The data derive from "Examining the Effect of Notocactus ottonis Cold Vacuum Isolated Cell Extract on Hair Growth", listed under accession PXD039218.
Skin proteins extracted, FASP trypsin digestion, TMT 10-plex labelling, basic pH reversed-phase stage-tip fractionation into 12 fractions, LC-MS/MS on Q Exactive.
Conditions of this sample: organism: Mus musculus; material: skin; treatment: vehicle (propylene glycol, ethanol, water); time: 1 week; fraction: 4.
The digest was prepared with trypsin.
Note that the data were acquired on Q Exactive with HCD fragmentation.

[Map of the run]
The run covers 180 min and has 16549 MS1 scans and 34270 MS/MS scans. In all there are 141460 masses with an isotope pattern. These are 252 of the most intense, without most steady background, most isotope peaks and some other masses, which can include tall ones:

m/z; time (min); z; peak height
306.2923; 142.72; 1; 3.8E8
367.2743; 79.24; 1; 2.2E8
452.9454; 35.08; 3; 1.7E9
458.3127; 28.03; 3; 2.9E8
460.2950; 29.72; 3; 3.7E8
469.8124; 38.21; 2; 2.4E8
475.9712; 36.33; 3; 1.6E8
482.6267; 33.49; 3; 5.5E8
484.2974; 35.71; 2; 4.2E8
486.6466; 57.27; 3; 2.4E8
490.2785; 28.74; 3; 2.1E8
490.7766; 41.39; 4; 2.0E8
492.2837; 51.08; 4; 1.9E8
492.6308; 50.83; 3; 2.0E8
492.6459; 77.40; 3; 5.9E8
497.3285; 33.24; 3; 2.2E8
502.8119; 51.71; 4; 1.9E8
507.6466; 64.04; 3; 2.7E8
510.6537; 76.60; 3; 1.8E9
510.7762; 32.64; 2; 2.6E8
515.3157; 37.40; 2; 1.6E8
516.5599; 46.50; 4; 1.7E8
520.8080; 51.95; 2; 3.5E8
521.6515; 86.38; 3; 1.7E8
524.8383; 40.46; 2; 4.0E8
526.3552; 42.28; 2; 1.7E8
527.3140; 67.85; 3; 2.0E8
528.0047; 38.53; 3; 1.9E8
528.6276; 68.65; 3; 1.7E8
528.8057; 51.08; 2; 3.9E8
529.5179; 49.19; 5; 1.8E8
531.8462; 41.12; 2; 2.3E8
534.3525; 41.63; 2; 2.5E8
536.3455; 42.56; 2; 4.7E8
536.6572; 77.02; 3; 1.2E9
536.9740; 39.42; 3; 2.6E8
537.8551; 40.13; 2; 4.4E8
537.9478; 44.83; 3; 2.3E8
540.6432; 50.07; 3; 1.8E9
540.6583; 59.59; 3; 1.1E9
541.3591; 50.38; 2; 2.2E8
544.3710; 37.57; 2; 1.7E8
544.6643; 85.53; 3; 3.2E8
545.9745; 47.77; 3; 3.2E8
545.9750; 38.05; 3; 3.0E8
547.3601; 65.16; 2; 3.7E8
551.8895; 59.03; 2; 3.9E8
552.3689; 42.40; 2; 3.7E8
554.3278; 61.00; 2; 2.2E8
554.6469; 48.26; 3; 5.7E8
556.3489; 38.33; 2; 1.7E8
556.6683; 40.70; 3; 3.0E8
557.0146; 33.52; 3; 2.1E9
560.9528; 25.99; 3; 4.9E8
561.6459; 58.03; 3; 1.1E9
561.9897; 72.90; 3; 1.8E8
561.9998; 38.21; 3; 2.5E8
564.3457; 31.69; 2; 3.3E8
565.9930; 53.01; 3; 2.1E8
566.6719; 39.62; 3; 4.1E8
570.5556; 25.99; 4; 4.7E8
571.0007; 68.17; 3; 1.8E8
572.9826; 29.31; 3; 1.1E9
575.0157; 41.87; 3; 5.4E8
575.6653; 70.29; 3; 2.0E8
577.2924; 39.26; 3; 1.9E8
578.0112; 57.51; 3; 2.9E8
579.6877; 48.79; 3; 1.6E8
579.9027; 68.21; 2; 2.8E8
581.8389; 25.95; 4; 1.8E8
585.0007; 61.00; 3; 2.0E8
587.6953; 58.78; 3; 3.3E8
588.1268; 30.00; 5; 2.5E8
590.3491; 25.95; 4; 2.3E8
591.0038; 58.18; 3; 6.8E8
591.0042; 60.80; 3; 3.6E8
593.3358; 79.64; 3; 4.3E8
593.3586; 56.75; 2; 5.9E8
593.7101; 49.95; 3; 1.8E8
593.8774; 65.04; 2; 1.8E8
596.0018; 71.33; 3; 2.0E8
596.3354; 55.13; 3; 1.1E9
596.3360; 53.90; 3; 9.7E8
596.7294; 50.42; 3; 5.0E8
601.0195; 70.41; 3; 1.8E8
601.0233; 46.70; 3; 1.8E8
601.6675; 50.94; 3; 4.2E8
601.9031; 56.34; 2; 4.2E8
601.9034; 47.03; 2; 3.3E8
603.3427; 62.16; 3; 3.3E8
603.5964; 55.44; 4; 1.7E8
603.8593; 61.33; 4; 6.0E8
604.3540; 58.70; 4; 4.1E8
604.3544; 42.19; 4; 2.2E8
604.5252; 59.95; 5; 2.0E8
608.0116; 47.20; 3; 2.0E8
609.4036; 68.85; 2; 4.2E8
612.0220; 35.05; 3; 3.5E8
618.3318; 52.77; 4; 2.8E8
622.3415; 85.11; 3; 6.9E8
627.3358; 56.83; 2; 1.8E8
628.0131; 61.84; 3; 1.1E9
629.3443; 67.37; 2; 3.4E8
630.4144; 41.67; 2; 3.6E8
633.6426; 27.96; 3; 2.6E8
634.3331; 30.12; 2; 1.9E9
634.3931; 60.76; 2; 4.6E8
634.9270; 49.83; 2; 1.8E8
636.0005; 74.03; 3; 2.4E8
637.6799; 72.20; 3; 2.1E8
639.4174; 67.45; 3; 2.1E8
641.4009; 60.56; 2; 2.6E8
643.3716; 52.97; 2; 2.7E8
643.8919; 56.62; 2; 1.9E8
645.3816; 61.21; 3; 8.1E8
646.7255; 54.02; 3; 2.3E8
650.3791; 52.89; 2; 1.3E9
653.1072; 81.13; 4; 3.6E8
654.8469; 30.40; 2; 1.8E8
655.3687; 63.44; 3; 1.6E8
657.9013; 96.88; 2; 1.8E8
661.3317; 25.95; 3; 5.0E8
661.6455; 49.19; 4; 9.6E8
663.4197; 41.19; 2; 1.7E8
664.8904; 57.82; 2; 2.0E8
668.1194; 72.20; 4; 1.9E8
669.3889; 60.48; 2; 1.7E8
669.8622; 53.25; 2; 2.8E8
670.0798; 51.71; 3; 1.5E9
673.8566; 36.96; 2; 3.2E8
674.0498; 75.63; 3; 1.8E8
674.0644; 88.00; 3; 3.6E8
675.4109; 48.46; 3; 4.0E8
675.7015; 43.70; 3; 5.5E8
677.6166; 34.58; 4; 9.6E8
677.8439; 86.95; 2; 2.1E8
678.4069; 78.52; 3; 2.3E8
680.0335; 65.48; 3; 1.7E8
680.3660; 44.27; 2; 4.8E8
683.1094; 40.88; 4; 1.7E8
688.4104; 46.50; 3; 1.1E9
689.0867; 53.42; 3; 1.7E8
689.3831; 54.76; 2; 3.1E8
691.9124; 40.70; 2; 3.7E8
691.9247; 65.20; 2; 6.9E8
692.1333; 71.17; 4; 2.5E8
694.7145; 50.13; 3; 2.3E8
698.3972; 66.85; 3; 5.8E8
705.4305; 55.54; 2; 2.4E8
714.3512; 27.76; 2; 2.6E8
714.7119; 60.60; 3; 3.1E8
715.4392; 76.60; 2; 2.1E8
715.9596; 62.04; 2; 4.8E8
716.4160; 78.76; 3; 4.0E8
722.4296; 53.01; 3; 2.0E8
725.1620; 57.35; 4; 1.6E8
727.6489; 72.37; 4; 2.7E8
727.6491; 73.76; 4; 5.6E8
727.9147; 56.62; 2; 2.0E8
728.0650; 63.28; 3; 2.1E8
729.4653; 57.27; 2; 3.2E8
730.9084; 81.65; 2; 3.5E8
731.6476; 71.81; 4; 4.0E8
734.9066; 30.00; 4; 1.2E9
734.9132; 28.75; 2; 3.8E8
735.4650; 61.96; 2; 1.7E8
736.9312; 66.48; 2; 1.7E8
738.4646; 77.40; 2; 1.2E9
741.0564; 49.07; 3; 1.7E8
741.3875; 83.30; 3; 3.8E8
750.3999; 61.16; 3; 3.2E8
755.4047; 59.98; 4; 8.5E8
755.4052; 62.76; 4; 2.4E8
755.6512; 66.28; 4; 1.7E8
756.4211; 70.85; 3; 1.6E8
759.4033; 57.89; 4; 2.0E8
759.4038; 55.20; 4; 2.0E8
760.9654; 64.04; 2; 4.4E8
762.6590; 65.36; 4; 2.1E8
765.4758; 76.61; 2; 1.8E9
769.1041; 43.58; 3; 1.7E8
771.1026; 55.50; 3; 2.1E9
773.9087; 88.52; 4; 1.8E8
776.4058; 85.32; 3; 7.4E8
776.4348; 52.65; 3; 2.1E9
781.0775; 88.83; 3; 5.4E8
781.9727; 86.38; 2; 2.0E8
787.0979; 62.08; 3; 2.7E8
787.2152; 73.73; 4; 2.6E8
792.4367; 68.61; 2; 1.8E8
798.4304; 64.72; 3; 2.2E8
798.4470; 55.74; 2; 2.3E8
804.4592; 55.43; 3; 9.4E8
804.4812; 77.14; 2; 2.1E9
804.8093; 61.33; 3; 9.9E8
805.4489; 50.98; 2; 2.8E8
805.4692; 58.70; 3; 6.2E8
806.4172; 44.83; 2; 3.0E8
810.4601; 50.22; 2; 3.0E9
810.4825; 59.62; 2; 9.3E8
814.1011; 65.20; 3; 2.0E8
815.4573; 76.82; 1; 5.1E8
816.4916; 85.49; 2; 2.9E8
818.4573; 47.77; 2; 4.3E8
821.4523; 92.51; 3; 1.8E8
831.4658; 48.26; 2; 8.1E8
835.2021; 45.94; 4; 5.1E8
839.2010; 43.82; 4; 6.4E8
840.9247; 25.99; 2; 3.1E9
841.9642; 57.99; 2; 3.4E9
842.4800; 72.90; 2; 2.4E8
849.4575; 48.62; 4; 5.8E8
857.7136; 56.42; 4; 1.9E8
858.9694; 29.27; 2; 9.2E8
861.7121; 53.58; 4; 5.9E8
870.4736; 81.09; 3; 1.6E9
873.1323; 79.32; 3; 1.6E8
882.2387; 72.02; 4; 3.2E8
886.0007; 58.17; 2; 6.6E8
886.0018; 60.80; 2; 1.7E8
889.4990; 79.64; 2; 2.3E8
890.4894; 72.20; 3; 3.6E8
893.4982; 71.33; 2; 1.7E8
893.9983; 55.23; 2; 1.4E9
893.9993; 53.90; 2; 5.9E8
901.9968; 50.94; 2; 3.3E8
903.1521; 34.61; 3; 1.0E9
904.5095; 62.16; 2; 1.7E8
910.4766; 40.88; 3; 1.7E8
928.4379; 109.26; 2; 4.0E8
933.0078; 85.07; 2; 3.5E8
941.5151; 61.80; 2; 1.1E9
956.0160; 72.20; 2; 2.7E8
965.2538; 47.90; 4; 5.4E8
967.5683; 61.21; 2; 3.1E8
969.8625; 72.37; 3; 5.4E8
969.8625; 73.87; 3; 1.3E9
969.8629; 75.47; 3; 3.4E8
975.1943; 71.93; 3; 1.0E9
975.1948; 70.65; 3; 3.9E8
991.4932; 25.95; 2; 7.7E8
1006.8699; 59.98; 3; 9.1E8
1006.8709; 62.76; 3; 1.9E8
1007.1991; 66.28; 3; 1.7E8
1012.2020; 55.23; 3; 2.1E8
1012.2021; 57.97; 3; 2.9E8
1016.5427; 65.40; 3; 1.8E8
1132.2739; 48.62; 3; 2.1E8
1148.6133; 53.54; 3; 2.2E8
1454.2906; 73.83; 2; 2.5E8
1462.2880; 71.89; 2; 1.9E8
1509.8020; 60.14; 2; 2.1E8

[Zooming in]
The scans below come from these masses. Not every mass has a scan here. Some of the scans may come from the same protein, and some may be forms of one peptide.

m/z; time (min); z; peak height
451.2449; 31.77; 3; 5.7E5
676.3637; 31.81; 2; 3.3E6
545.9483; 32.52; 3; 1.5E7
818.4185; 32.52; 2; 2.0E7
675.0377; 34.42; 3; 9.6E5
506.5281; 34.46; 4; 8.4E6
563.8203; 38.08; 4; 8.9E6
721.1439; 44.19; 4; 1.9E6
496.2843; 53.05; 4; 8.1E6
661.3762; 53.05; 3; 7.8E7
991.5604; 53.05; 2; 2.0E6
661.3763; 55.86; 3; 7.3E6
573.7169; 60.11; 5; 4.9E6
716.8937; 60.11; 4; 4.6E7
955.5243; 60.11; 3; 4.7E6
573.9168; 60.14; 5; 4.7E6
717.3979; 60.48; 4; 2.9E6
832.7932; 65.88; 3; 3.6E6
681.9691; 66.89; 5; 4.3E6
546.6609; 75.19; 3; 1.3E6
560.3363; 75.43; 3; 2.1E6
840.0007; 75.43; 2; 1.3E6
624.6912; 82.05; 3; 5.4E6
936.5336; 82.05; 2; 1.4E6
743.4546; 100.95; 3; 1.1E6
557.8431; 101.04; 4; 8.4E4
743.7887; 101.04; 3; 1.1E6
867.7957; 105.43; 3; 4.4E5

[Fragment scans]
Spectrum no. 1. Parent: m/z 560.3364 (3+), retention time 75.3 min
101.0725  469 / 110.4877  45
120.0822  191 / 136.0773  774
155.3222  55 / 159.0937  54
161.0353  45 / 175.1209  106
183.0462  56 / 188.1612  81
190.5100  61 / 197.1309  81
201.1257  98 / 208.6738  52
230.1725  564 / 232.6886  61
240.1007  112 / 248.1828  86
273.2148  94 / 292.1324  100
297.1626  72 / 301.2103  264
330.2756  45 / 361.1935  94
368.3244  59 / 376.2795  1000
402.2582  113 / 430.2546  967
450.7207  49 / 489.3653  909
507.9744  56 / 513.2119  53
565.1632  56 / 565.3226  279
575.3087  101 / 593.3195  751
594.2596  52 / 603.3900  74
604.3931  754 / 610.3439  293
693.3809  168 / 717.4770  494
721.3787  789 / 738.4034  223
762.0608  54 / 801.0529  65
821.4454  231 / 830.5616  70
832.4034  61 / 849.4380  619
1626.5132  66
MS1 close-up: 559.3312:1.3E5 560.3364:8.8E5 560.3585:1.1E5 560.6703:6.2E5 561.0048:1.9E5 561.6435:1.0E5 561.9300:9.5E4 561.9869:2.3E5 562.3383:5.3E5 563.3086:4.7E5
Fragment matches:
ion	m/z
y1+	376.2795
y2+	489.3653
y3+	604.3931
y4+	717.4770
y5+	830.5616
b1+	301.2103
b2+	430.2546
b3+	593.3195
b4+	721.3787
b5+	849.4380
b3-H2O+	575.3087
a1+	273.2148
a2+	402.2582
a3+	565.3226
a4+	693.3809
a5+	821.4454
int YQ	292.1324
Q immonium	101.0725
Y immonium	136.0773
whole tag	230.1725
Possible peptides:
- (tmt)-AEYQQLLDIK(tmt) (prob. 99%)

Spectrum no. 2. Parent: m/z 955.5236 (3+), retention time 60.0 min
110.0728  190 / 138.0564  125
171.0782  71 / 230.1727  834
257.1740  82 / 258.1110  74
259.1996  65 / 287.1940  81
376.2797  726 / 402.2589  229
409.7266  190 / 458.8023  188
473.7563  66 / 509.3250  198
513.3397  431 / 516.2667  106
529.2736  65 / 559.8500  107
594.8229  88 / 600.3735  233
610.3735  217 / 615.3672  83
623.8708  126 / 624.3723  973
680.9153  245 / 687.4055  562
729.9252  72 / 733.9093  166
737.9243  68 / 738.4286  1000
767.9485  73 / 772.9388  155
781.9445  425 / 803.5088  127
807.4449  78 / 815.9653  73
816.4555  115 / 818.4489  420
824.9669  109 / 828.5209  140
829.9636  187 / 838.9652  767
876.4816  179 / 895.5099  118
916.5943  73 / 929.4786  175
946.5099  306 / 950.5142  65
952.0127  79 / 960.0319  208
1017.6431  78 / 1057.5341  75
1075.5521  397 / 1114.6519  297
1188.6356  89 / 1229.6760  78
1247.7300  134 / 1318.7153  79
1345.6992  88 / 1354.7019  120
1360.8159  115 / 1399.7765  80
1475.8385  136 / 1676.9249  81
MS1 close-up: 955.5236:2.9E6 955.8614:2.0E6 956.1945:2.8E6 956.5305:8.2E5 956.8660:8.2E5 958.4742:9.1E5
Fragment matches:
ion	m/z
y1+	376.2797
y2+	513.3397
y2++	257.1740
y3+	600.3735
y4+	687.4055
y5+	818.4489
y5++	409.7266
y6+	946.5099
y6++	473.7563
y7+	1075.5521
y8+	1188.6356
y8++	594.8229
b3+	803.5088
b3++	402.2589
b4+	916.5943
b4++	458.8023
b5+	1017.6431
b5++	509.3250
b6++	559.8500
b7+	1247.7300
b7++	624.3723
b8+	1360.8159
b8++	680.9153
b9+	1475.8385
b9++	738.4286
b10++	781.9445
b11+	1676.9249
b11++	838.9652
b12++	895.5099
b13++	960.0319
y6-NH3+	929.4786
y7-H2O+	1057.5341
y7-H2O++	529.2736
b7-H2O++	615.3672
b10-H2O++	772.9388
b11-H2O++	829.9636
int EQ	258.1110
H immonium	110.0728
whole tag	230.1727
Possible peptides:
- (tmt)-SK(tmt)ELTTEIDSNIEQMSSHK(tmt) (prob. 99%)

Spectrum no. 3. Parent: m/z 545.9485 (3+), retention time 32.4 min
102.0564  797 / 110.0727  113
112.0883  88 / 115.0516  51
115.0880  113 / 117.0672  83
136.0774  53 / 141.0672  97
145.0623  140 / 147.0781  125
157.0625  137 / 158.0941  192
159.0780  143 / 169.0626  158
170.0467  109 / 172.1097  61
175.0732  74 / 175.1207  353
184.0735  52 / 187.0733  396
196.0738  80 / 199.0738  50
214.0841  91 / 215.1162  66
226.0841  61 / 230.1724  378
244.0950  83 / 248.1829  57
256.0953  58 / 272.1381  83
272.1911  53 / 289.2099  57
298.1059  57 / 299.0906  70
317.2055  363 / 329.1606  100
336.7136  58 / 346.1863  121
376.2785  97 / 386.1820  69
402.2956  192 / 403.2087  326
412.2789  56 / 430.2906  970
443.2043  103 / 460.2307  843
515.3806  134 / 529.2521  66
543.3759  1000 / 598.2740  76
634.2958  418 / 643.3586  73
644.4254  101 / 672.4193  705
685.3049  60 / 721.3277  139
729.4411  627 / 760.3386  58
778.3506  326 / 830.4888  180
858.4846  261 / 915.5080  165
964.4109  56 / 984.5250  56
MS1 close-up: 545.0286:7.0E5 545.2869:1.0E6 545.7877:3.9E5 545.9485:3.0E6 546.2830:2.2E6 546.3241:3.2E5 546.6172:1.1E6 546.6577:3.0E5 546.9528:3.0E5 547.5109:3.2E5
Fragment matches:
ion	m/z
y1+	175.1207
y4+	346.1863
y5+	403.2087
y6+	460.2307
y8+	634.2958
y9+	721.3277
y10+	778.3506
y12+	964.4109
b1+	317.2055
b2+	430.2906
b3+	543.3759
b4+	672.4193
b5+	729.4411
b6+	858.4846
b7+	915.5080
y1-NH3+	158.0941
y2-NH3+	215.1162
y3-NH3+	272.1381
y4-NH3+	329.1606
y5-NH3+	386.1820
y6-NH3+	443.2043
y7-H2O+	529.2521
y10-H2O+	760.3386
b2-H2O+	412.2789
b8-H2O+	984.5250
a1+	289.2099
a2+	402.2956
a3+	515.3806
a4+	644.4254
a6+	830.4888
int GG	115.0516
int GS-CO	117.0672
int GS	145.0623
int SS-CO	147.0781
int SS-H2O	157.0625
int EG-CO	159.0780
int EG-H2O	169.0626
int SS	175.0732
int EG	187.0733
int GEG-H2O	226.0841
int GEG	244.0950
E immonium	102.0564
R-NH3 immonium	112.0883
whole tag	230.1724
Possible peptides:
- (tmt)-SLLEGEGSSSGGGGGR (prob. 99%)

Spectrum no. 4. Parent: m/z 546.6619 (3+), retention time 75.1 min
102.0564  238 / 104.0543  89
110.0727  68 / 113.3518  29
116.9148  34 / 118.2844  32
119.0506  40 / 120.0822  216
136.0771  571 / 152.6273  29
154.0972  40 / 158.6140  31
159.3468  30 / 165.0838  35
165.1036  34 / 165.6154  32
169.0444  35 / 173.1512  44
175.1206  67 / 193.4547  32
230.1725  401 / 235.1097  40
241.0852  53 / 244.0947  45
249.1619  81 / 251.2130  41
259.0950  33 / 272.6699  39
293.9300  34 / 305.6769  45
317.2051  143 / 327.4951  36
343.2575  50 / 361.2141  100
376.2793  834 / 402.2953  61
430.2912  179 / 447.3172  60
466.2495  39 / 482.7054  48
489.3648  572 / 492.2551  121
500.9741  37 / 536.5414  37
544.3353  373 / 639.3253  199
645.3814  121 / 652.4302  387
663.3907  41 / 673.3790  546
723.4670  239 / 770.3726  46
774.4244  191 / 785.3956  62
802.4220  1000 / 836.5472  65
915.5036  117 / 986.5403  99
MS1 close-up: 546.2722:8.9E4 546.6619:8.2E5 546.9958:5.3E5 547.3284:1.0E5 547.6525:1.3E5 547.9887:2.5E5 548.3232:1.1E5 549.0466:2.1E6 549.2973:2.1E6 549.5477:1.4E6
Fragment matches:
ion	m/z
y1+	376.2793
y2+	489.3648
y3+	652.4302
y4+	723.4670
y5+	836.5472
b1+	317.2051
b2+	430.2912
b3+	544.3353
b4+	673.3790
b5+	802.4220
b6+	915.5036
b7+	986.5403
b5-NH3+	785.3956
a2+	402.2953
a4+	645.3814
a5+	774.4244
int AY	235.1097
int EE-H2O	241.0852
int NE	244.0947
int EE	259.0950
E immonium	102.0564
Y immonium	136.0771
whole tag	230.1725
Possible peptides:
- (tmt)-SLNEELAYLK(tmt) (prob. 99%)

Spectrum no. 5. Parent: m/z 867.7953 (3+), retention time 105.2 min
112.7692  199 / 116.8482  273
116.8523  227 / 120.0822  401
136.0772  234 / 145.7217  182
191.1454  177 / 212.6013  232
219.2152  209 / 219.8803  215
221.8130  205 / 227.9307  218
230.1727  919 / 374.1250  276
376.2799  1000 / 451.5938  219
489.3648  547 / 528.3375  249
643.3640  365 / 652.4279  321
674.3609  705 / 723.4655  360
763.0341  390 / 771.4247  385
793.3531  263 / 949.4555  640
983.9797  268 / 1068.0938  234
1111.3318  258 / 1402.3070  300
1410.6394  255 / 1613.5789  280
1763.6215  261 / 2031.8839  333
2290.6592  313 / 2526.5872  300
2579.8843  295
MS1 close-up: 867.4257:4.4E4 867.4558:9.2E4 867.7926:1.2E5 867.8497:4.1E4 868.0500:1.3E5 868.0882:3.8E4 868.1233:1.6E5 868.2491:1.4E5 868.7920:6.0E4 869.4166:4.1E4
Fragment matches:
ion	m/z
y1+	376.2799
y2+	489.3648
y3+	652.4279
y4+	723.4655
b4+	674.3609
b6+	949.4555
int N(deam)EE	374.1250
Y immonium	136.0772
whole tag	230.1727
Possible peptides:
- (tmt)-SDLEM(ox)QIESLN(deam)EELAYLK(tmt) as its M+1 isotope (prob. 85%)

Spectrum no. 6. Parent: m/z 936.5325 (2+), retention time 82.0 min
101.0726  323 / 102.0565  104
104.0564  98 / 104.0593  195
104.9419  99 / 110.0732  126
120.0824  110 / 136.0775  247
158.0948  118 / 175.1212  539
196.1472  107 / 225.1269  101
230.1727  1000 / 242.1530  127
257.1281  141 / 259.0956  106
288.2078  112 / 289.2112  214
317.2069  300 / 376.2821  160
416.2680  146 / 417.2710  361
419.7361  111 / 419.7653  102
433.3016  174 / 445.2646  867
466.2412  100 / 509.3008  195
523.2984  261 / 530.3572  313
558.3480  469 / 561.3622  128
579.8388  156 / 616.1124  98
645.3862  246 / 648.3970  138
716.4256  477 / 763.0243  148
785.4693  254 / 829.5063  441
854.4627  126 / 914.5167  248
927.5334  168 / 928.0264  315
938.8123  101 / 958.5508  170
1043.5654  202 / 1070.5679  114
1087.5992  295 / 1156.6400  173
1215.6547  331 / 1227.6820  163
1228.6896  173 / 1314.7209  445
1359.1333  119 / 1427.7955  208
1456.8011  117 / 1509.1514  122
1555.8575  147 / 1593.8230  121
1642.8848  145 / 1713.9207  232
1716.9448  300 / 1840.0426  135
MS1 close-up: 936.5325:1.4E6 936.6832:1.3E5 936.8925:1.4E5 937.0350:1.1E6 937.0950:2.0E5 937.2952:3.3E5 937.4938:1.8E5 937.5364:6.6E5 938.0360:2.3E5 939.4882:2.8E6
Fragment matches:
ion	m/z
y1+	175.1212
y2+	288.2078
y3+	416.2680
y6+	785.4693
y7+	914.5167
y8+	1043.5654
y9+	1156.6400
y10+	1227.6820
y11+	1314.7209
y12+	1427.7955
y13+	1555.8575
b1+	317.2069
b2+	445.2646
b3+	558.3480
b4+	645.3862
b5+	716.4256
b6+	829.5063
b7+	958.5508
b8+	1087.5992
b9+	1215.6547
b11+	1456.8011
y1-NH3+	158.0948
b8-NH3+	1070.5679
a1+	289.2112
a2+	417.2710
a3+	530.3572
prec-H2O++	927.5334
prec-NH3++	928.0264
int QI	242.1530
int QQ	257.1281
int EE	259.0956
Q immonium	101.0726
E immonium	102.0565
whole tag	230.1727
y10+ 13C	1228.6896
Possible peptides:
- (tmt)-SQISALEEQLQQIR (prob. 99%)

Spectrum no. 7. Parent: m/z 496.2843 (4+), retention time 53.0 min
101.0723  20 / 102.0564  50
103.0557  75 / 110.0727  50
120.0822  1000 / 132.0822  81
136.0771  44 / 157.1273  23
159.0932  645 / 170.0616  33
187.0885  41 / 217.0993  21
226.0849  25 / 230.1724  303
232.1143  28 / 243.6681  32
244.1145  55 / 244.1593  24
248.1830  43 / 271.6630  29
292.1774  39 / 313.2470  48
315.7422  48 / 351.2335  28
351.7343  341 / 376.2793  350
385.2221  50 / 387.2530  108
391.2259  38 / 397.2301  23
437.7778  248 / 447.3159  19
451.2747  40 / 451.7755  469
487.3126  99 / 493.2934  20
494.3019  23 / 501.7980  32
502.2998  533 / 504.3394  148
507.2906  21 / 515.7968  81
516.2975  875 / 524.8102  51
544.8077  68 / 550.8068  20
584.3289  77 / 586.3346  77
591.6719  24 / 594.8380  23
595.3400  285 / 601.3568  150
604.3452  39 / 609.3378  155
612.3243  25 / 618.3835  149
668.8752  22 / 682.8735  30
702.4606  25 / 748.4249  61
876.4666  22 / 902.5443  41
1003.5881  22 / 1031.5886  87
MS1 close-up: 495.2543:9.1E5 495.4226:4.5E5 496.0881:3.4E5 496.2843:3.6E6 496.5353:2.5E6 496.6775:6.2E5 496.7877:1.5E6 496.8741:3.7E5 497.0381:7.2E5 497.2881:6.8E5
Fragment matches:
ion	m/z
y1+	376.2793
y2+	504.3394
y3+	618.3835
b2+	702.4606
b2++	351.7343
b3++	387.2530
b4+	902.5443
b4++	451.7755
b5+	1031.5886
b5++	516.2975
b6++	609.3378
b7++	682.8735
y2-NH3+	487.3126
y2-NH3++	244.1593
y3-NH3+	601.3568
y4-NH3+	748.4249
b5-H2O++	507.2906
a5+	1003.5881
Q immonium	101.0723
E immonium	102.0564
F immonium	120.0822
W immonium	159.0932
whole tag	230.1724
Possible peptides:
- (tmt)-K(tmt)DAEEWFNQK(tmt) (prob. 99%)

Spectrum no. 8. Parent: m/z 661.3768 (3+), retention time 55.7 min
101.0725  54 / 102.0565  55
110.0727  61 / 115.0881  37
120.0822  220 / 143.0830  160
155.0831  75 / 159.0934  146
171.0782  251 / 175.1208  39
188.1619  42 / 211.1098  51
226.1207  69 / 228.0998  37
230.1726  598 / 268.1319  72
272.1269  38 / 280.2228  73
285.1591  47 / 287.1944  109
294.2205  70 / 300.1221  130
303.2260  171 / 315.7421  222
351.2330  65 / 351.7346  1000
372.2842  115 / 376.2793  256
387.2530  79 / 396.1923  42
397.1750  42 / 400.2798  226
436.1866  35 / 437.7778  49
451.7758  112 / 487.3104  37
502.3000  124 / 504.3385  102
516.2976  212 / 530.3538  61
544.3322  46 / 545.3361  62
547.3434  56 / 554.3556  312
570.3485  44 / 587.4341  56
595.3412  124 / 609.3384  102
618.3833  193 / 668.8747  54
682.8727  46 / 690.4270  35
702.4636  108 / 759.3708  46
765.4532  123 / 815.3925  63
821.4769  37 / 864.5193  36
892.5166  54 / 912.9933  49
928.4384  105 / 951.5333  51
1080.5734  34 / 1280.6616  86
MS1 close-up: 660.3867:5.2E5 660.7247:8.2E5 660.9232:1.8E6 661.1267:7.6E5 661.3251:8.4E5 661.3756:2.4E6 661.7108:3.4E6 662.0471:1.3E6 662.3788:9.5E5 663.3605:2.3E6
The same neutral mass as scan 7, at another charge, but 3 min later. Shared peaks include that scan's b3++, b4++, b5++, b6++, b7++, y1+, y2+ and y3+.
Fragment matches:
ion	m/z
y1+	376.2793
y2+	504.3385
y3+	618.3833
y4+	765.4532
y5+	951.5333
y6+	1080.5734
y8+	1280.6616
b1+	587.4341
b1++	294.2205
b2+	702.4636
b2++	351.7346
b3++	387.2530
b4++	451.7758
b5++	516.2976
b6++	609.3384
b7++	682.8727
y2-NH3+	487.3104
Q immonium	101.0725
E immonium	102.0565
F immonium	120.0822
W immonium	159.0934
whole tag	230.1726
Possible peptides:
- (tmt)-K(tmt)DAEEWFNQK(tmt) (prob. 99%)

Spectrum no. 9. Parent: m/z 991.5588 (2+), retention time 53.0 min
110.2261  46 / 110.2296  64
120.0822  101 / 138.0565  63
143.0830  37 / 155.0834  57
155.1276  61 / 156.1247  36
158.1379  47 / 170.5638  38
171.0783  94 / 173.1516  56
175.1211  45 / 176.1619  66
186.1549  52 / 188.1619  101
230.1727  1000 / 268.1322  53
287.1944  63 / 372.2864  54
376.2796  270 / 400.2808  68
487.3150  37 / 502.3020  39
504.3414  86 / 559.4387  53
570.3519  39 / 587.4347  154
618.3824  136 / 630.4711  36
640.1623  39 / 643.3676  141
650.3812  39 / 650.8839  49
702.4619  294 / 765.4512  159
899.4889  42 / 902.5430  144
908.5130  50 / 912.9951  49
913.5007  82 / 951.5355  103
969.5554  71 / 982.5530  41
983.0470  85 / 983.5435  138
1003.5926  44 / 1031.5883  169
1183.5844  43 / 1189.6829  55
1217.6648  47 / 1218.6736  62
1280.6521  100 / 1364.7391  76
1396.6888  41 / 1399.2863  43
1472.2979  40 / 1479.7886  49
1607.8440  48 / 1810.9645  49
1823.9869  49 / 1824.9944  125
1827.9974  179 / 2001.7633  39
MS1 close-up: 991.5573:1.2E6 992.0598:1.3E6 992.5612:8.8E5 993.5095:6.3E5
The same neutral mass as scan 7, at another charge and at about the same time. Recurring here: that scan's b2+, b4+, b5+, y1+, y2+ and y3+.
Fragment matches:
ion	m/z
y1+	376.2796
y2+	504.3414
y3+	618.3824
y4+	765.4512
y5+	951.5355
y8+	1280.6521
b1+	587.4347
b2+	702.4619
b4+	902.5430
b5+	1031.5883
b6+	1217.6648
b7+	1364.7391
y2-NH3+	487.3150
a1+	559.4387
a5+	1003.5926
prec-H2O++	982.5530
prec-NH3++	983.0470
F immonium	120.0822
whole tag	230.1727
prec-NH3++ 13C	983.5435
b6+ 13C	1218.6736
Possible peptides:
- (tmt)-K(tmt)DAEEWFNQK(tmt) (prob. 99%)

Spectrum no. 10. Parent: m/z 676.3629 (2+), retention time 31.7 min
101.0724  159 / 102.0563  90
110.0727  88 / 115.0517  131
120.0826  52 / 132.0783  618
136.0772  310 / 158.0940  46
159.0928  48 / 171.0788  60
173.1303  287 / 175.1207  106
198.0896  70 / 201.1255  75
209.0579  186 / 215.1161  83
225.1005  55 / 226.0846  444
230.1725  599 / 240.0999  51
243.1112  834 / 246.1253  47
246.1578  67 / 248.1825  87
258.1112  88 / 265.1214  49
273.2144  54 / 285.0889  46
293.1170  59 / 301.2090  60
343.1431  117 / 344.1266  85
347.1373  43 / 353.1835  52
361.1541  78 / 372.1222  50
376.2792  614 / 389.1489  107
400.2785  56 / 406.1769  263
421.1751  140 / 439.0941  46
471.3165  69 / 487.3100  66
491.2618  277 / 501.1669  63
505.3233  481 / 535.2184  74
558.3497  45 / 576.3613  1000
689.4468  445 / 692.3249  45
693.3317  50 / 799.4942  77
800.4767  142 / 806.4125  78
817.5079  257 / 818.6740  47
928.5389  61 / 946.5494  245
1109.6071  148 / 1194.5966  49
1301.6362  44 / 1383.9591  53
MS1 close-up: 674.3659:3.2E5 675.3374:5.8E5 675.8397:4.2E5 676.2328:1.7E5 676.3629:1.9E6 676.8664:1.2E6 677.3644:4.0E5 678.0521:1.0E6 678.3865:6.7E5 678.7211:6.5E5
Fragment matches:
ion	m/z
y1+	376.2792
y2+	505.3233
y3+	576.3613
y4+	689.4468
y5+	817.5079
y6+	946.5494
y7+	1109.6071
b2+	243.1112
b3+	406.1769
b4+	535.2184
y2-H2O+	487.3100
y3-H2O+	558.3497
y5-H2O+	799.4942
y5-NH3+	800.4767
y6-H2O+	928.5389
b2-H2O+	225.1005
b2-NH3+	226.0846
b3-NH3+	389.1489
a2+	215.1161
int EQ-H2O	240.0999
int EQ	258.1112
int YE-CO	265.1214
int YE	293.1170
int QYE	421.1751
Q immonium	101.0724
E immonium	102.0563
Y immonium	136.0772
whole tag	230.1725
Possible peptides:
- NQYEQLAEK(tmt) (prob. 99%)

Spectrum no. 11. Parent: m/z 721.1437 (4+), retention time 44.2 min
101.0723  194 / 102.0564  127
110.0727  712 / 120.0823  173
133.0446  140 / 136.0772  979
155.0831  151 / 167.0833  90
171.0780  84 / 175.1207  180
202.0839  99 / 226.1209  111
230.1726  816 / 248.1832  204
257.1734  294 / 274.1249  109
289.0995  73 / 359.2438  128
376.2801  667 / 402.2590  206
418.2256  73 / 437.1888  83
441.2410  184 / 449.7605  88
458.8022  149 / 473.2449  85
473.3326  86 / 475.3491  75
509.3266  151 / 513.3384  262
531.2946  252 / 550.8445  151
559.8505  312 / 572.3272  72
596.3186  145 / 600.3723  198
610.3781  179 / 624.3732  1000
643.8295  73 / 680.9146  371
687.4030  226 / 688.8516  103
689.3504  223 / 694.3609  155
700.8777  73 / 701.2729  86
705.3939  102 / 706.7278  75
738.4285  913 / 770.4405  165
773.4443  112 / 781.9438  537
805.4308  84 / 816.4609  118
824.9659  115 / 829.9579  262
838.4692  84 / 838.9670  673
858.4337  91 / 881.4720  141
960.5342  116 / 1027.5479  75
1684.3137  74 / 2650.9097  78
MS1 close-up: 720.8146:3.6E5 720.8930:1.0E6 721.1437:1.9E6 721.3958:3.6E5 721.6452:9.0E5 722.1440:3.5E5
Fragment matches:
ion	m/z
y1+	376.2801
y2+	513.3384
y2++	257.1734
y3+	600.3723
y4+	687.4030
b3++	402.2590
b4++	458.8022
b5++	509.3266
b6++	559.8505
b7++	624.3732
b8++	680.9146
b9++	738.4285
b10++	781.9438
b11++	838.9670
y5-CH4SO+	770.4405
y6-NH3++	473.2449
y7-CH4SO+	1027.5479
b6-H2O++	550.8445
b11-H2O++	829.9579
int SN	202.0839
Q immonium	101.0723
E immonium	102.0564
H immonium	110.0727
whole tag	230.1726
Possible peptides:
- (tmt)-SK(tmt)ELTTEIDSNIEQM(ox)SSHK(tmt) as its M+1 isotope (prob. 98%)

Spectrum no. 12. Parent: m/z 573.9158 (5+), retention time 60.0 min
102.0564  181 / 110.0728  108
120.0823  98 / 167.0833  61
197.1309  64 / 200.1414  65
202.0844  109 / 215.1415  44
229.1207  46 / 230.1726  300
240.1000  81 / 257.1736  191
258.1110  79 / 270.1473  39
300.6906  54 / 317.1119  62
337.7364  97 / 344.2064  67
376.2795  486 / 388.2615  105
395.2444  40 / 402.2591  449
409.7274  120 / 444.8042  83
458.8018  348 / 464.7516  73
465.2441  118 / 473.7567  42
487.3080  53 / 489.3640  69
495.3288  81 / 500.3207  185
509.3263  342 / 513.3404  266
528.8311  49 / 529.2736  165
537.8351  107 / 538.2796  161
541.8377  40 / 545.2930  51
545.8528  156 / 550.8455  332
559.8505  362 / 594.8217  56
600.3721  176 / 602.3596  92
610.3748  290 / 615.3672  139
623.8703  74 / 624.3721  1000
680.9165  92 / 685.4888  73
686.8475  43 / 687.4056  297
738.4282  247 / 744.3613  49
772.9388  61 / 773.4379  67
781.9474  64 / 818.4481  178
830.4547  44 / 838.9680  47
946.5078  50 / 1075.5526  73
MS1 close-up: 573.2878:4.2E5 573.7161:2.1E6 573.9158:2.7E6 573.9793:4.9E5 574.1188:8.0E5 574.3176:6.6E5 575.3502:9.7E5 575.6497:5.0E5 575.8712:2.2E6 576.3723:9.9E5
Fragment matches:
ion	m/z
y1+	376.2795
y2+	513.3404
y2++	257.1736
y3+	600.3721
y3++	300.6906
y4+	687.4056
y4++	344.2064
y5+	818.4481
y5++	409.7274
y6+	946.5078
y6++	473.7567
y7+	1075.5526
y7++	538.2796
y8++	594.8217
b2++	337.7364
b3++	402.2591
b4++	458.8018
b5++	509.3263
b6++	559.8505
b7++	624.3721
b8++	680.9165
b9++	738.4282
b10++	781.9474
b11++	838.9680
y2-H2O+	495.3288
y6-H2O++	464.7516
y6-NH3++	465.2441
y7-H2O++	529.2736
y10-NH3++	686.8475
y11-NH3++	744.3613
b5-H2O++	500.3207
b6-H2O++	550.8455
b7-H2O++	615.3672
b10-H2O++	772.9388
b10-NH3++	773.4379
b11-NH3++	830.4547
int LT-H2O	197.1309
int SN	202.0844
int LT	215.1415
int ID	229.1207
int EQ-H2O	240.1000
int EQ	258.1110
int DSN	317.1119
E immonium	102.0564
H immonium	110.0728
whole tag	230.1726
Possible peptides:
- (tmt)-SK(tmt)ELTTEIDSNIEQMSSHK(tmt) as its M+1 isotope (prob. 95%)

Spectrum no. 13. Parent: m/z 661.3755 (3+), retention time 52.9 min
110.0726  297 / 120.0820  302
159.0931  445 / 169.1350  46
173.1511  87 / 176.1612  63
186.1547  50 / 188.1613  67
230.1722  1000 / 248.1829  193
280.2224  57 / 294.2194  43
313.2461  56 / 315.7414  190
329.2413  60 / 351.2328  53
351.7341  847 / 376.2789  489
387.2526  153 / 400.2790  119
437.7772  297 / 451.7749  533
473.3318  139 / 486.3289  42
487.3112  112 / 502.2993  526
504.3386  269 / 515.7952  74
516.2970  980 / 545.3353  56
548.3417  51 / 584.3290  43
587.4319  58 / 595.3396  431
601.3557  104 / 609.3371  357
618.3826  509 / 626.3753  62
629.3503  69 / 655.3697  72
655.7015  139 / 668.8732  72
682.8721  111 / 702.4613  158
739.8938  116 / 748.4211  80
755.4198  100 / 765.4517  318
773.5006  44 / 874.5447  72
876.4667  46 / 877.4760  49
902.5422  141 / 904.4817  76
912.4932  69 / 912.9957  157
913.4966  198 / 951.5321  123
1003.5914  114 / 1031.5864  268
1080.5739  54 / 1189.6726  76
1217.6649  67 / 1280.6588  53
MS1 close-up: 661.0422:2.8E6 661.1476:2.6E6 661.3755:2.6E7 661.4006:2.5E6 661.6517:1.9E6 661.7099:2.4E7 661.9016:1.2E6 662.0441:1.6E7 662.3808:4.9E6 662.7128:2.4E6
The same neutral mass as scan 9, in a different charge state and at about the same time. The peaks in common include that scan's b5+, b6+, y1+, y2+, y3+, y4+, y5+ and y8+.
Fragment matches:
ion	m/z
y1+	376.2789
y2+	504.3386
y3+	618.3826
y4+	765.4517
y5+	951.5321
y6+	1080.5739
y8+	1280.6588
b1+	587.4319
b1++	294.2194
b2+	702.4613
b2++	351.7341
b3+	773.5006
b3++	387.2526
b4+	902.5422
b4++	451.7749
b5+	1031.5864
b5++	516.2970
b6+	1217.6649
b6++	609.3371
b7++	682.8721
b8++	739.8938
y2-H2O+	486.3289
y2-NH3+	487.3112
y3-NH3+	601.3557
y4-NH3+	748.4211
a4+	874.5447
a5+	1003.5914
a6+	1189.6726
prec-H2O+++	655.3697
prec-NH3+++	655.7015
F immonium	120.0820
W immonium	159.0931
whole tag	230.1722
Possible peptides:
- (tmt)-K(tmt)DAEEWFNQK(tmt) (prob. 99%)

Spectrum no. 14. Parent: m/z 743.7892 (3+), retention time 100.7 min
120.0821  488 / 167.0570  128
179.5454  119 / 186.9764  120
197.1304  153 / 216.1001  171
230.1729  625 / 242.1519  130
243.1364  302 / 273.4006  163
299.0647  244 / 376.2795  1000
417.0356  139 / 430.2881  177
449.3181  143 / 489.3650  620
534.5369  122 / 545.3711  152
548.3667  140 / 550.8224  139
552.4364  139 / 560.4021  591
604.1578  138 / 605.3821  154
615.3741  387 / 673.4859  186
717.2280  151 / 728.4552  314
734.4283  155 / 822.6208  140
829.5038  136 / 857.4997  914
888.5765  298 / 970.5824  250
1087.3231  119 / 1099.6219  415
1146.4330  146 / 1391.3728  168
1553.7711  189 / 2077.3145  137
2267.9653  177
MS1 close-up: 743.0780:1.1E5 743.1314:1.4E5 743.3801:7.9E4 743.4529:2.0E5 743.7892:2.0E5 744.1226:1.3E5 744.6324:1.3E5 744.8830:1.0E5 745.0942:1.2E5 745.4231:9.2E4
Fragment matches:
ion	m/z
y1+	376.2795
y2+	489.3650
y3+	560.4021
y4+	673.4859
y6+	888.5765
b2+	430.2881
b4+	615.3741
b5+	728.4552
b6+	857.4997
b7+	970.5824
b8+	1099.6219
a6+	829.5038
int QS	216.1001
int LQ	242.1519
int LE	243.1364
whole tag	230.1729
Possible peptides:
- (tmt)-TVQGLEIELQSQLALK(tmt) as its M+1 isotope (prob. 99%)

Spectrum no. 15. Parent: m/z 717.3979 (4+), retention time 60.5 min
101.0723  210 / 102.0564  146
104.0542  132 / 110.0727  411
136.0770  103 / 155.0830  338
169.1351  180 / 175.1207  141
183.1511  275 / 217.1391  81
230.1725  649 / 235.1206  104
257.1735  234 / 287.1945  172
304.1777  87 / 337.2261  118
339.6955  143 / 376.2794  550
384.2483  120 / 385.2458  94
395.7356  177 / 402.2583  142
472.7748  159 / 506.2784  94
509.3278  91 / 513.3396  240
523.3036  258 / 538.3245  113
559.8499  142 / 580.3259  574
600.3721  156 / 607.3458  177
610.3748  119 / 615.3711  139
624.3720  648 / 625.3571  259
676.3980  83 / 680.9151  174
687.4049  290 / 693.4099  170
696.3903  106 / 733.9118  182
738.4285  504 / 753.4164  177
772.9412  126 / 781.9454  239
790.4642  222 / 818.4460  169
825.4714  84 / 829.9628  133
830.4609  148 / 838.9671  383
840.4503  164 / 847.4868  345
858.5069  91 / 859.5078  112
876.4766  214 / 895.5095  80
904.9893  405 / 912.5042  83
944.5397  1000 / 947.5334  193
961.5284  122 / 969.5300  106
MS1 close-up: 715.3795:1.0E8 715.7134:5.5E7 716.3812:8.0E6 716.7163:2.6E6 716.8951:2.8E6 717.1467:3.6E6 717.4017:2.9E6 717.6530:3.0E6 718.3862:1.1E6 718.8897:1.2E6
Fragment matches:
ion	m/z
y1+	376.2794
y2+	513.3396
y2++	257.1735
y3+	600.3721
y4+	687.4049
y5+	818.4460
b3++	402.2583
b5++	509.3278
b6++	559.8499
b7++	624.3720
b8++	680.9151
b9++	738.4285
b10++	781.9454
b11++	838.9671
b12++	895.5095
b7-H2O++	615.3711
b10-H2O++	772.9412
b11-H2O++	829.9628
b11-NH3++	830.4609
Q immonium	101.0723
E immonium	102.0564
M immonium	104.0542
H immonium	110.0727
whole tag	230.1725
Possible peptides:
- (tmt)-SK(tmt)ELTTEIDSNIEQMSSHK(tmt) as its M+2 isotope (prob. 99%)

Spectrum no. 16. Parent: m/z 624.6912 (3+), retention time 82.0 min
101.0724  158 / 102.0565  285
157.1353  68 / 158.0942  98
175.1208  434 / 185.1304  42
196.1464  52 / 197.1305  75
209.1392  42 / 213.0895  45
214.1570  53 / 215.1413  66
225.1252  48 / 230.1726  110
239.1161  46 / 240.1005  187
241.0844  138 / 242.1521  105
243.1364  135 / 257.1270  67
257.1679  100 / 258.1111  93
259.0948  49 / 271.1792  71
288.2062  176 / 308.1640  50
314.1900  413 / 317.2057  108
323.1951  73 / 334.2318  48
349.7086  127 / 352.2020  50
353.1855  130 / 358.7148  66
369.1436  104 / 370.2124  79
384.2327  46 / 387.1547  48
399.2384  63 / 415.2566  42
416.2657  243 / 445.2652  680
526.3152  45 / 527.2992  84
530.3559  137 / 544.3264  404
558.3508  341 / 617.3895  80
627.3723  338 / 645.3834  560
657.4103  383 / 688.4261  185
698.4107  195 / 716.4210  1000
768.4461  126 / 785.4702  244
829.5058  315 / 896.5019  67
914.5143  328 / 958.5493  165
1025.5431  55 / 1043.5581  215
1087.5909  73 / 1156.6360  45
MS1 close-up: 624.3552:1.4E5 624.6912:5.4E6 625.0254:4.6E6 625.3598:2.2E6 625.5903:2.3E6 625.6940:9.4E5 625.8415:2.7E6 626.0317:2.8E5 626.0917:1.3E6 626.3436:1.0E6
The same neutral mass as scan 6, at another charge and at about the same time. The peaks in common include scan 6's b8+, y1+, y2+, y3+, y6+, y7+, y8+ and y9+.
Fragment matches:
ion	m/z
y1+	175.1208
y2+	288.2062
y3+	416.2657
y4+	544.3264
y5+	657.4103
y6+	785.4702
y7+	914.5143
y8+	1043.5581
y9+	1156.6360
b1+	317.2057
b2+	445.2652
b3+	558.3508
b4+	645.3834
b5+	716.4210
b6+	829.5058
b7+	958.5493
b8+	1087.5909
y1-NH3+	158.0942
y2-NH3+	271.1792
y3-NH3+	399.2384
y4-H2O+	526.3152
y4-NH3+	527.2992
y6-NH3+	768.4461
y7-H2O+	896.5019
y8-H2O+	1025.5431
b4-H2O+	627.3723
b5-H2O+	698.4107
a3+	530.3559
a4+	617.3895
a5+	688.4261
int AL-CO	157.1353
int AL	185.1304
int QI-CO	214.1570
int LE-CO	215.1413
int LE-H2O	225.1252
int EQ-H2O	240.1005
int EE-H2O	241.0844
int QI	242.1521
int LE	243.1364
int QQ	257.1270
int EQ	258.1111
int EE	259.0948
int EEQ-H2O	369.1436
int QLQ	370.2124
int EEQ	387.1547
Q immonium	101.0724
E immonium	102.0565
whole tag	230.1726
Possible peptides:
- (tmt)-SQISALEEQLQQIR (prob. 99%)

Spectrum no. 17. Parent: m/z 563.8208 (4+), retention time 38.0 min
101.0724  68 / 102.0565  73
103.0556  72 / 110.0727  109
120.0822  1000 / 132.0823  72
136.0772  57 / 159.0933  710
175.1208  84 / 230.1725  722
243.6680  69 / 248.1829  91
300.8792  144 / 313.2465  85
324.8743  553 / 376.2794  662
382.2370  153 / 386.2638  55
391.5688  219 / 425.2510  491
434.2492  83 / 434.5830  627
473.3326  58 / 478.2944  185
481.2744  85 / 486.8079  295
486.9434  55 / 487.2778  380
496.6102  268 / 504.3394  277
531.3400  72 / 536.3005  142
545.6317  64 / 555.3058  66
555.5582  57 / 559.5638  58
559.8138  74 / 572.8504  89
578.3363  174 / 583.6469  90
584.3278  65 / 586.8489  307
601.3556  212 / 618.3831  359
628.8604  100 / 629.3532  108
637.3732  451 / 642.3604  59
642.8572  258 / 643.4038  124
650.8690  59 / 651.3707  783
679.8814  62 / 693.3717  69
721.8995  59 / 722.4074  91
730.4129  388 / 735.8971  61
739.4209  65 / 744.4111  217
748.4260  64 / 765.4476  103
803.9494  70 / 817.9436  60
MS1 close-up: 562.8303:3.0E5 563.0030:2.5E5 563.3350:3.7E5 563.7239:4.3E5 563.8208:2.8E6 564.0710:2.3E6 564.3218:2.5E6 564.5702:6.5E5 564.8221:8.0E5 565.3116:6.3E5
Compared with scan 8, the neutral mass is about 270.15 Da heavier. The peaks in common include scan 8's y1+, y2+, y3+ and y4+. Shifted by that mass, divided by the ion's charge: scan 8's b2++ to 486.8079 (b4++ here), b4++ to 586.8489 (b6++ here), b5++ to 651.3707 (b7++ here), b6++ to 744.4111 (b8++ here), b7++ to 817.9436 (b9++ here).
Fragment matches:
ion	m/z
y1+	376.2794
y2+	504.3394
y3+	618.3831
y4+	765.4476
b4++	486.8079
b4+++	324.8743
b6++	586.8489
b6+++	391.5688
b7++	651.3707
b7+++	434.5830
b8++	744.4111
b8+++	496.6102
b9++	817.9436
b9+++	545.6317
b10+++	583.6469
y3-NH3+	601.3556
y4-NH3+	748.4260
b4-NH3++	478.2944
b6-NH3++	578.3363
b7-H2O++	642.3604
b7-NH3++	642.8572
b8-NH3++	735.8971
prec-NH3++++	559.5638
Q immonium	101.0724
E immonium	102.0565
F immonium	120.0822
W immonium	159.0933
whole tag	230.1725
prec-NH3++++ 13C	559.8138
Possible peptides:
- (tmt)-NRK(tmt)DAEEWFNQK(tmt) (prob. 99%)

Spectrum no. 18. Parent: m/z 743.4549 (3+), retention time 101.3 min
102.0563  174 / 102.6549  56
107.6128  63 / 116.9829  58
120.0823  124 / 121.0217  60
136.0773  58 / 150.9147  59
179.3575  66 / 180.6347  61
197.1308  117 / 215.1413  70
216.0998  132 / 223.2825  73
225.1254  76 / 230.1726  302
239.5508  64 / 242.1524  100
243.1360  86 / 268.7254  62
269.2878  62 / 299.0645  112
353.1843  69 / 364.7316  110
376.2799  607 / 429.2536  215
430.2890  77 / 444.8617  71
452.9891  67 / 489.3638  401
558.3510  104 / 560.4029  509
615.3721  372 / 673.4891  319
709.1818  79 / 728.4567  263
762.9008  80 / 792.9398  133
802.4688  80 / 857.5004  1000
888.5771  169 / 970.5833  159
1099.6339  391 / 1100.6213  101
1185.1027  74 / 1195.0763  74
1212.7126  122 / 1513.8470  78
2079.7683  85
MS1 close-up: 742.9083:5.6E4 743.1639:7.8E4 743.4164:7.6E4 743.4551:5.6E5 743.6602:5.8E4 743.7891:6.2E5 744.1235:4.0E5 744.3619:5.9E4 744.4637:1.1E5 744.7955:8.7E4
Fragment matches:
ion	m/z
y1+	376.2799
y2+	489.3638
y3+	560.4029
y4+	673.4891
y6+	888.5771
b2+	430.2890
b3+	558.3510
b4+	615.3721
b5+	728.4567
b6+	857.5004
b7+	970.5833
b8+	1099.6339
b9+	1212.7126
int LE-CO	215.1413
int QS	216.0998
int LE-H2O	225.1254
int LQ	242.1524
int LE	243.1360
E immonium	102.0563
whole tag	230.1726
Possible peptides:
- (tmt)-TVQGLEIELQSQLALK(tmt) (prob. 99%)

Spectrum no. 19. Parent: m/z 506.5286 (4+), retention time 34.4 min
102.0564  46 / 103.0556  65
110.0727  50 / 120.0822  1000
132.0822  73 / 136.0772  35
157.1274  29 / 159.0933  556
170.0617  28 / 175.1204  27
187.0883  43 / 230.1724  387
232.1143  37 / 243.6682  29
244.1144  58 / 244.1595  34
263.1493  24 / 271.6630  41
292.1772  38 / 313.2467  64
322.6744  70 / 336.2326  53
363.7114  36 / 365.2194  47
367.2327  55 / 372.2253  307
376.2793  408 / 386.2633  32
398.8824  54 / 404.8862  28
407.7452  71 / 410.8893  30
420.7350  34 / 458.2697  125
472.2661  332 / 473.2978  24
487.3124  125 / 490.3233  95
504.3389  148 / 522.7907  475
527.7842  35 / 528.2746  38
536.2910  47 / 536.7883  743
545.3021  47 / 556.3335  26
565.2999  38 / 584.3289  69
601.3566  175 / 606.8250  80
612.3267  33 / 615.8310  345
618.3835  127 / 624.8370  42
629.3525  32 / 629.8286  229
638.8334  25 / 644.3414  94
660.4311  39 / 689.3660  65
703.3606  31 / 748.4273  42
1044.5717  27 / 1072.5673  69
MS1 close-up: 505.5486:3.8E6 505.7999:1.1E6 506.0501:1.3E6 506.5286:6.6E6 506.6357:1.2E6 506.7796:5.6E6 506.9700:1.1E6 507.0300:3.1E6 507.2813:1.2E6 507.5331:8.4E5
Against scan 17, the neutral mass is about 229.17 Da lighter. Recurring here: that scan's y1+, y2+ and y3+. Shifted by that mass, divided by the ion's charge: that scan's b4++ to 372.2253, b6++ to 472.2661, b7++ to 536.7883, b8++ to 629.8286, b9++ to 703.3606.
Fragment matches:
ion	m/z
y1+	376.2793
y2+	504.3389
y3+	618.3835
b4++	372.2253
b5++	407.7452
b6++	472.2661
b7+	1072.5673
b7++	536.7883
b8++	629.8286
b9++	703.3606
y2-NH3+	487.3124
y2-NH3++	244.1595
y3-NH3+	601.3566
y4-NH3+	748.4273
b4-NH3++	363.7114
b7-H2O++	527.7842
b7-NH3++	528.2746
a7+	1044.5717
int K(tmt)D	473.2978
E immonium	102.0564
F immonium	120.0822
W immonium	159.0933
whole tag	230.1724
Possible peptides:
- NRK(tmt)DAEEWFNQK(tmt) (prob. 99%)

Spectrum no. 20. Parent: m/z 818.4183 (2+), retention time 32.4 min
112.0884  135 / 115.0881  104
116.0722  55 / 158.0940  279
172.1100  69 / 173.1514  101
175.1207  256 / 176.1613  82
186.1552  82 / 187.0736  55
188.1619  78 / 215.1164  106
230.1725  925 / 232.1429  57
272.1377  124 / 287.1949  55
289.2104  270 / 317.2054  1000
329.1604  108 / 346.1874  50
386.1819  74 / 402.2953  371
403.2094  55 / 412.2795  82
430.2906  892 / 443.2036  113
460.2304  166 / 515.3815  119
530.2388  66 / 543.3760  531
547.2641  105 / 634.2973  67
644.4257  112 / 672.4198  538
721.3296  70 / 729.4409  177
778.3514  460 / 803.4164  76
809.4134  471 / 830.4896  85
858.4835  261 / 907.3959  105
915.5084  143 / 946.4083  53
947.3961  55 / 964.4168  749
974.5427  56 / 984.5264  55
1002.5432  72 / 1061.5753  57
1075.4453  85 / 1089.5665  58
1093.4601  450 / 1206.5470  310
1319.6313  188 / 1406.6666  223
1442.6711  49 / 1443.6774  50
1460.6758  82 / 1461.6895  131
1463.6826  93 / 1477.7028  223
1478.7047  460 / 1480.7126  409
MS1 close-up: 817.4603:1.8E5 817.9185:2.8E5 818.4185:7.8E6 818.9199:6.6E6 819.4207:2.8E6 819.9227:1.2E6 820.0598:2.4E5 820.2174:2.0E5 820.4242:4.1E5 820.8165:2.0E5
The same neutral mass as scan 3, in a different charge state and at about the same time. Shared peaks include that scan's y1+, y4+, y5+, y6+, y8+, y9+, y10+ and y12+.
Fragment matches:
ion	m/z
y1+	175.1207
y2+	232.1429
y4+	346.1874
y5+	403.2094
y6+	460.2304
y7+	547.2641
y8+	634.2973
y9+	721.3296
y10+	778.3514
y11+	907.3959
y12+	964.4168
y13+	1093.4601
y14+	1206.5470
y15+	1319.6313
b1+	317.2054
b2+	430.2906
b3+	543.3760
b4+	672.4198
b5+	729.4409
b6+	858.4835
b7+	915.5084
b8+	1002.5432
b9+	1089.5665
y1-NH3+	158.0940
y2-NH3+	215.1164
y3-NH3+	272.1377
y4-NH3+	329.1604
y5-NH3+	386.1819
y6-NH3+	443.2036
y7-NH3+	530.2388
y12-H2O+	946.4083
y12-NH3+	947.3961
y13-H2O+	1075.4453
b2-H2O+	412.2795
b8-H2O+	984.5264
a1+	289.2104
a2+	402.2953
a3+	515.3815
a4+	644.4257
a6+	830.4896
a8+	974.5427
a9+	1061.5753
prec-H2O++	809.4134
int EG	187.0736
R-NH3 immonium	112.0884
whole tag	230.1725
Possible peptides:
- (tmt)-SLLEGEGSSSGGGGGR (prob. 99%)

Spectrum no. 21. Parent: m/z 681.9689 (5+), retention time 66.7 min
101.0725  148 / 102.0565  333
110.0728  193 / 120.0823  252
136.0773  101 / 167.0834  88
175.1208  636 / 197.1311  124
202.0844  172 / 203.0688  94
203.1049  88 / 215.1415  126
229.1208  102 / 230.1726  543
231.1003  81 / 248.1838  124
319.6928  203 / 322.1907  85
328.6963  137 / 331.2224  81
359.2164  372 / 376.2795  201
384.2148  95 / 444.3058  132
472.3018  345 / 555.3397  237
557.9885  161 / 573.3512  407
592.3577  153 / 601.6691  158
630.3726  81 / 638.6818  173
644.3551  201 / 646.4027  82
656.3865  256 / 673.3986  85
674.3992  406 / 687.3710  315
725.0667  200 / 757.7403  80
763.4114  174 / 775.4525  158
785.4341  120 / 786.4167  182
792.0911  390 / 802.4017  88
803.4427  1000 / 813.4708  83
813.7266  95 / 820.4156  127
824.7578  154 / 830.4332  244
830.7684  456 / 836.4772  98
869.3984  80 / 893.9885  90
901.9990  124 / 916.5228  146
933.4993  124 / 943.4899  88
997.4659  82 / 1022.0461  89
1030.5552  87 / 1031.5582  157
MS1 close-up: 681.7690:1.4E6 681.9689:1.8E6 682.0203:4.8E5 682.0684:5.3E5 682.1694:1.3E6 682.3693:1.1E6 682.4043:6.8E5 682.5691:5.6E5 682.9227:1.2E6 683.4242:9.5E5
Fragment matches:
ion	m/z
y1+	175.1208
y2+	331.2224
y3+	444.3058
y12++	836.4772
y12+++	557.9885
y13++	901.9990
y13+++	601.6691
y14+++	644.3551
y15++	1030.5552
y15+++	687.3710
y16+++	725.0667
y18+++	792.0911
b1+	359.2164
b2+	472.3018
b3+	573.3512
b4+	674.3992
b5+	803.4427
b6+	916.5228
b7+	1031.5582
b18+++	830.4332
y5-H2O++	328.6963
y15-NH3++	1022.0461
b3-H2O+	555.3397
b4-H2O+	656.3865
b5-H2O+	785.4341
a4+	646.4027
a5+	775.4525
int LT-H2O	197.1311
int SN	202.0844
int DS	203.0688
int TT	203.1049
int LT	215.1415
int ID	229.1208
int TE	231.1003
Q immonium	101.0725
E immonium	102.0565
H immonium	110.0728
whole tag	230.1726
b18+++ 13C	830.7684
Possible peptides:
- (tmt)-ELTTEIDSNIEQMSSHK(tmt)SEITELRR as its M+1 isotope (prob. 90%)

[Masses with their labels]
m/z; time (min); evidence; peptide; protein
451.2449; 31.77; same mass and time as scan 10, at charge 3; NQYEQLAEK(tmt); Krt10 (or a close relative)
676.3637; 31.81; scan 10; NQYEQLAEK(tmt); Krt10 (or a close relative)
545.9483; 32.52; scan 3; (tmt)-SLLEGEGSSSGGGGGR; Krt10 (or a close relative)
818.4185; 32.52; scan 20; (tmt)-SLLEGEGSSSGGGGGR; Krt10 (or a close relative)
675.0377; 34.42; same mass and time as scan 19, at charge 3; NRK(tmt)DAEEWFNQK(tmt); Krt10 (or a close relative)
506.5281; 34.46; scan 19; NRK(tmt)DAEEWFNQK(tmt); Krt10 (or a close relative)
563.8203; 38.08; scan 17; (tmt)-NRK(tmt)DAEEWFNQK(tmt); Krt10 (or a close relative)
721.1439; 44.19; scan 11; (tmt)-SK(tmt)ELTTEIDSNIEQM(ox)SSHK(tmt) as its M+1 isotope; Krt10 (or a close relative)
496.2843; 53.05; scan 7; (tmt)-K(tmt)DAEEWFNQK(tmt); Krt10 (or a close relative)
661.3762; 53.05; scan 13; (tmt)-K(tmt)DAEEWFNQK(tmt); Krt10 (or a close relative)
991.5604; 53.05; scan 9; (tmt)-K(tmt)DAEEWFNQK(tmt); Krt10 (or a close relative)
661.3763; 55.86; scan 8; (tmt)-K(tmt)DAEEWFNQK(tmt); Krt10 (or a close relative)
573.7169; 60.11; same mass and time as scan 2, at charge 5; (tmt)-SK(tmt)ELTTEIDSNIEQMSSHK(tmt); Krt10 (or a close relative)
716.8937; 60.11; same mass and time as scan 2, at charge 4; (tmt)-SK(tmt)ELTTEIDSNIEQMSSHK(tmt); Krt10 (or a close relative)
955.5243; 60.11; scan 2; (tmt)-SK(tmt)ELTTEIDSNIEQMSSHK(tmt); Krt10 (or a close relative)
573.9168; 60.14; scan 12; (tmt)-SK(tmt)ELTTEIDSNIEQMSSHK(tmt) as its M+1 isotope; Krt10 (or a close relative)
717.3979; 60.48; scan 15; (tmt)-SK(tmt)ELTTEIDSNIEQMSSHK(tmt) as its M+2 isotope; Krt10 (or a close relative)
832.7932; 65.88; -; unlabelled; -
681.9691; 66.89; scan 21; (tmt)-ELTTEIDSNIEQMSSHK(tmt)SEITELRR as its M+1 isotope; Krt10 (or a close relative)
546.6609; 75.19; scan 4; (tmt)-SLNEELAYLK(tmt); Krt10 (or a close relative)
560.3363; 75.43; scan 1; (tmt)-AEYQQLLDIK(tmt); Krt10 (or a close relative)
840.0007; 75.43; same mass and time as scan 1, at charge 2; (tmt)-AEYQQLLDIK(tmt); Krt10 (or a close relative)
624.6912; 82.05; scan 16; (tmt)-SQISALEEQLQQIR; Krt10 (or a close relative)
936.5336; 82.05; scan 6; (tmt)-SQISALEEQLQQIR; Krt10 (or a close relative)
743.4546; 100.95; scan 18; (tmt)-TVQGLEIELQSQLALK(tmt); Krt10 (or a close relative)
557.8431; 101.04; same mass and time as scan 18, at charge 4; (tmt)-TVQGLEIELQSQLALK(tmt); Krt10 (or a close relative)
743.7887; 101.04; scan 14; (tmt)-TVQGLEIELQSQLALK(tmt) as its M+1 isotope; Krt10 (or a close relative)
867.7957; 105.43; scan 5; (tmt)-SDLEM(ox)QIESLN(deam)EELAYLK(tmt) as its M+1 isotope; Krt10 (or a close relative)

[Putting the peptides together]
- Scans 1, 2, 3, 4, 5, 6, 7, 8, 9, 10, 11, 12, 13, 14, 15, 16, 17, 18, 19, 20 and 21: 11 peptides of Keratin, type I cytoskeletal 10 (Krt10, P02535, Mus musculus). These scans cover residues 265-282, 321-384, 407-420, 428-437 and 449-464 of its 570 residues. 1 of the peptides could also come from a close relative.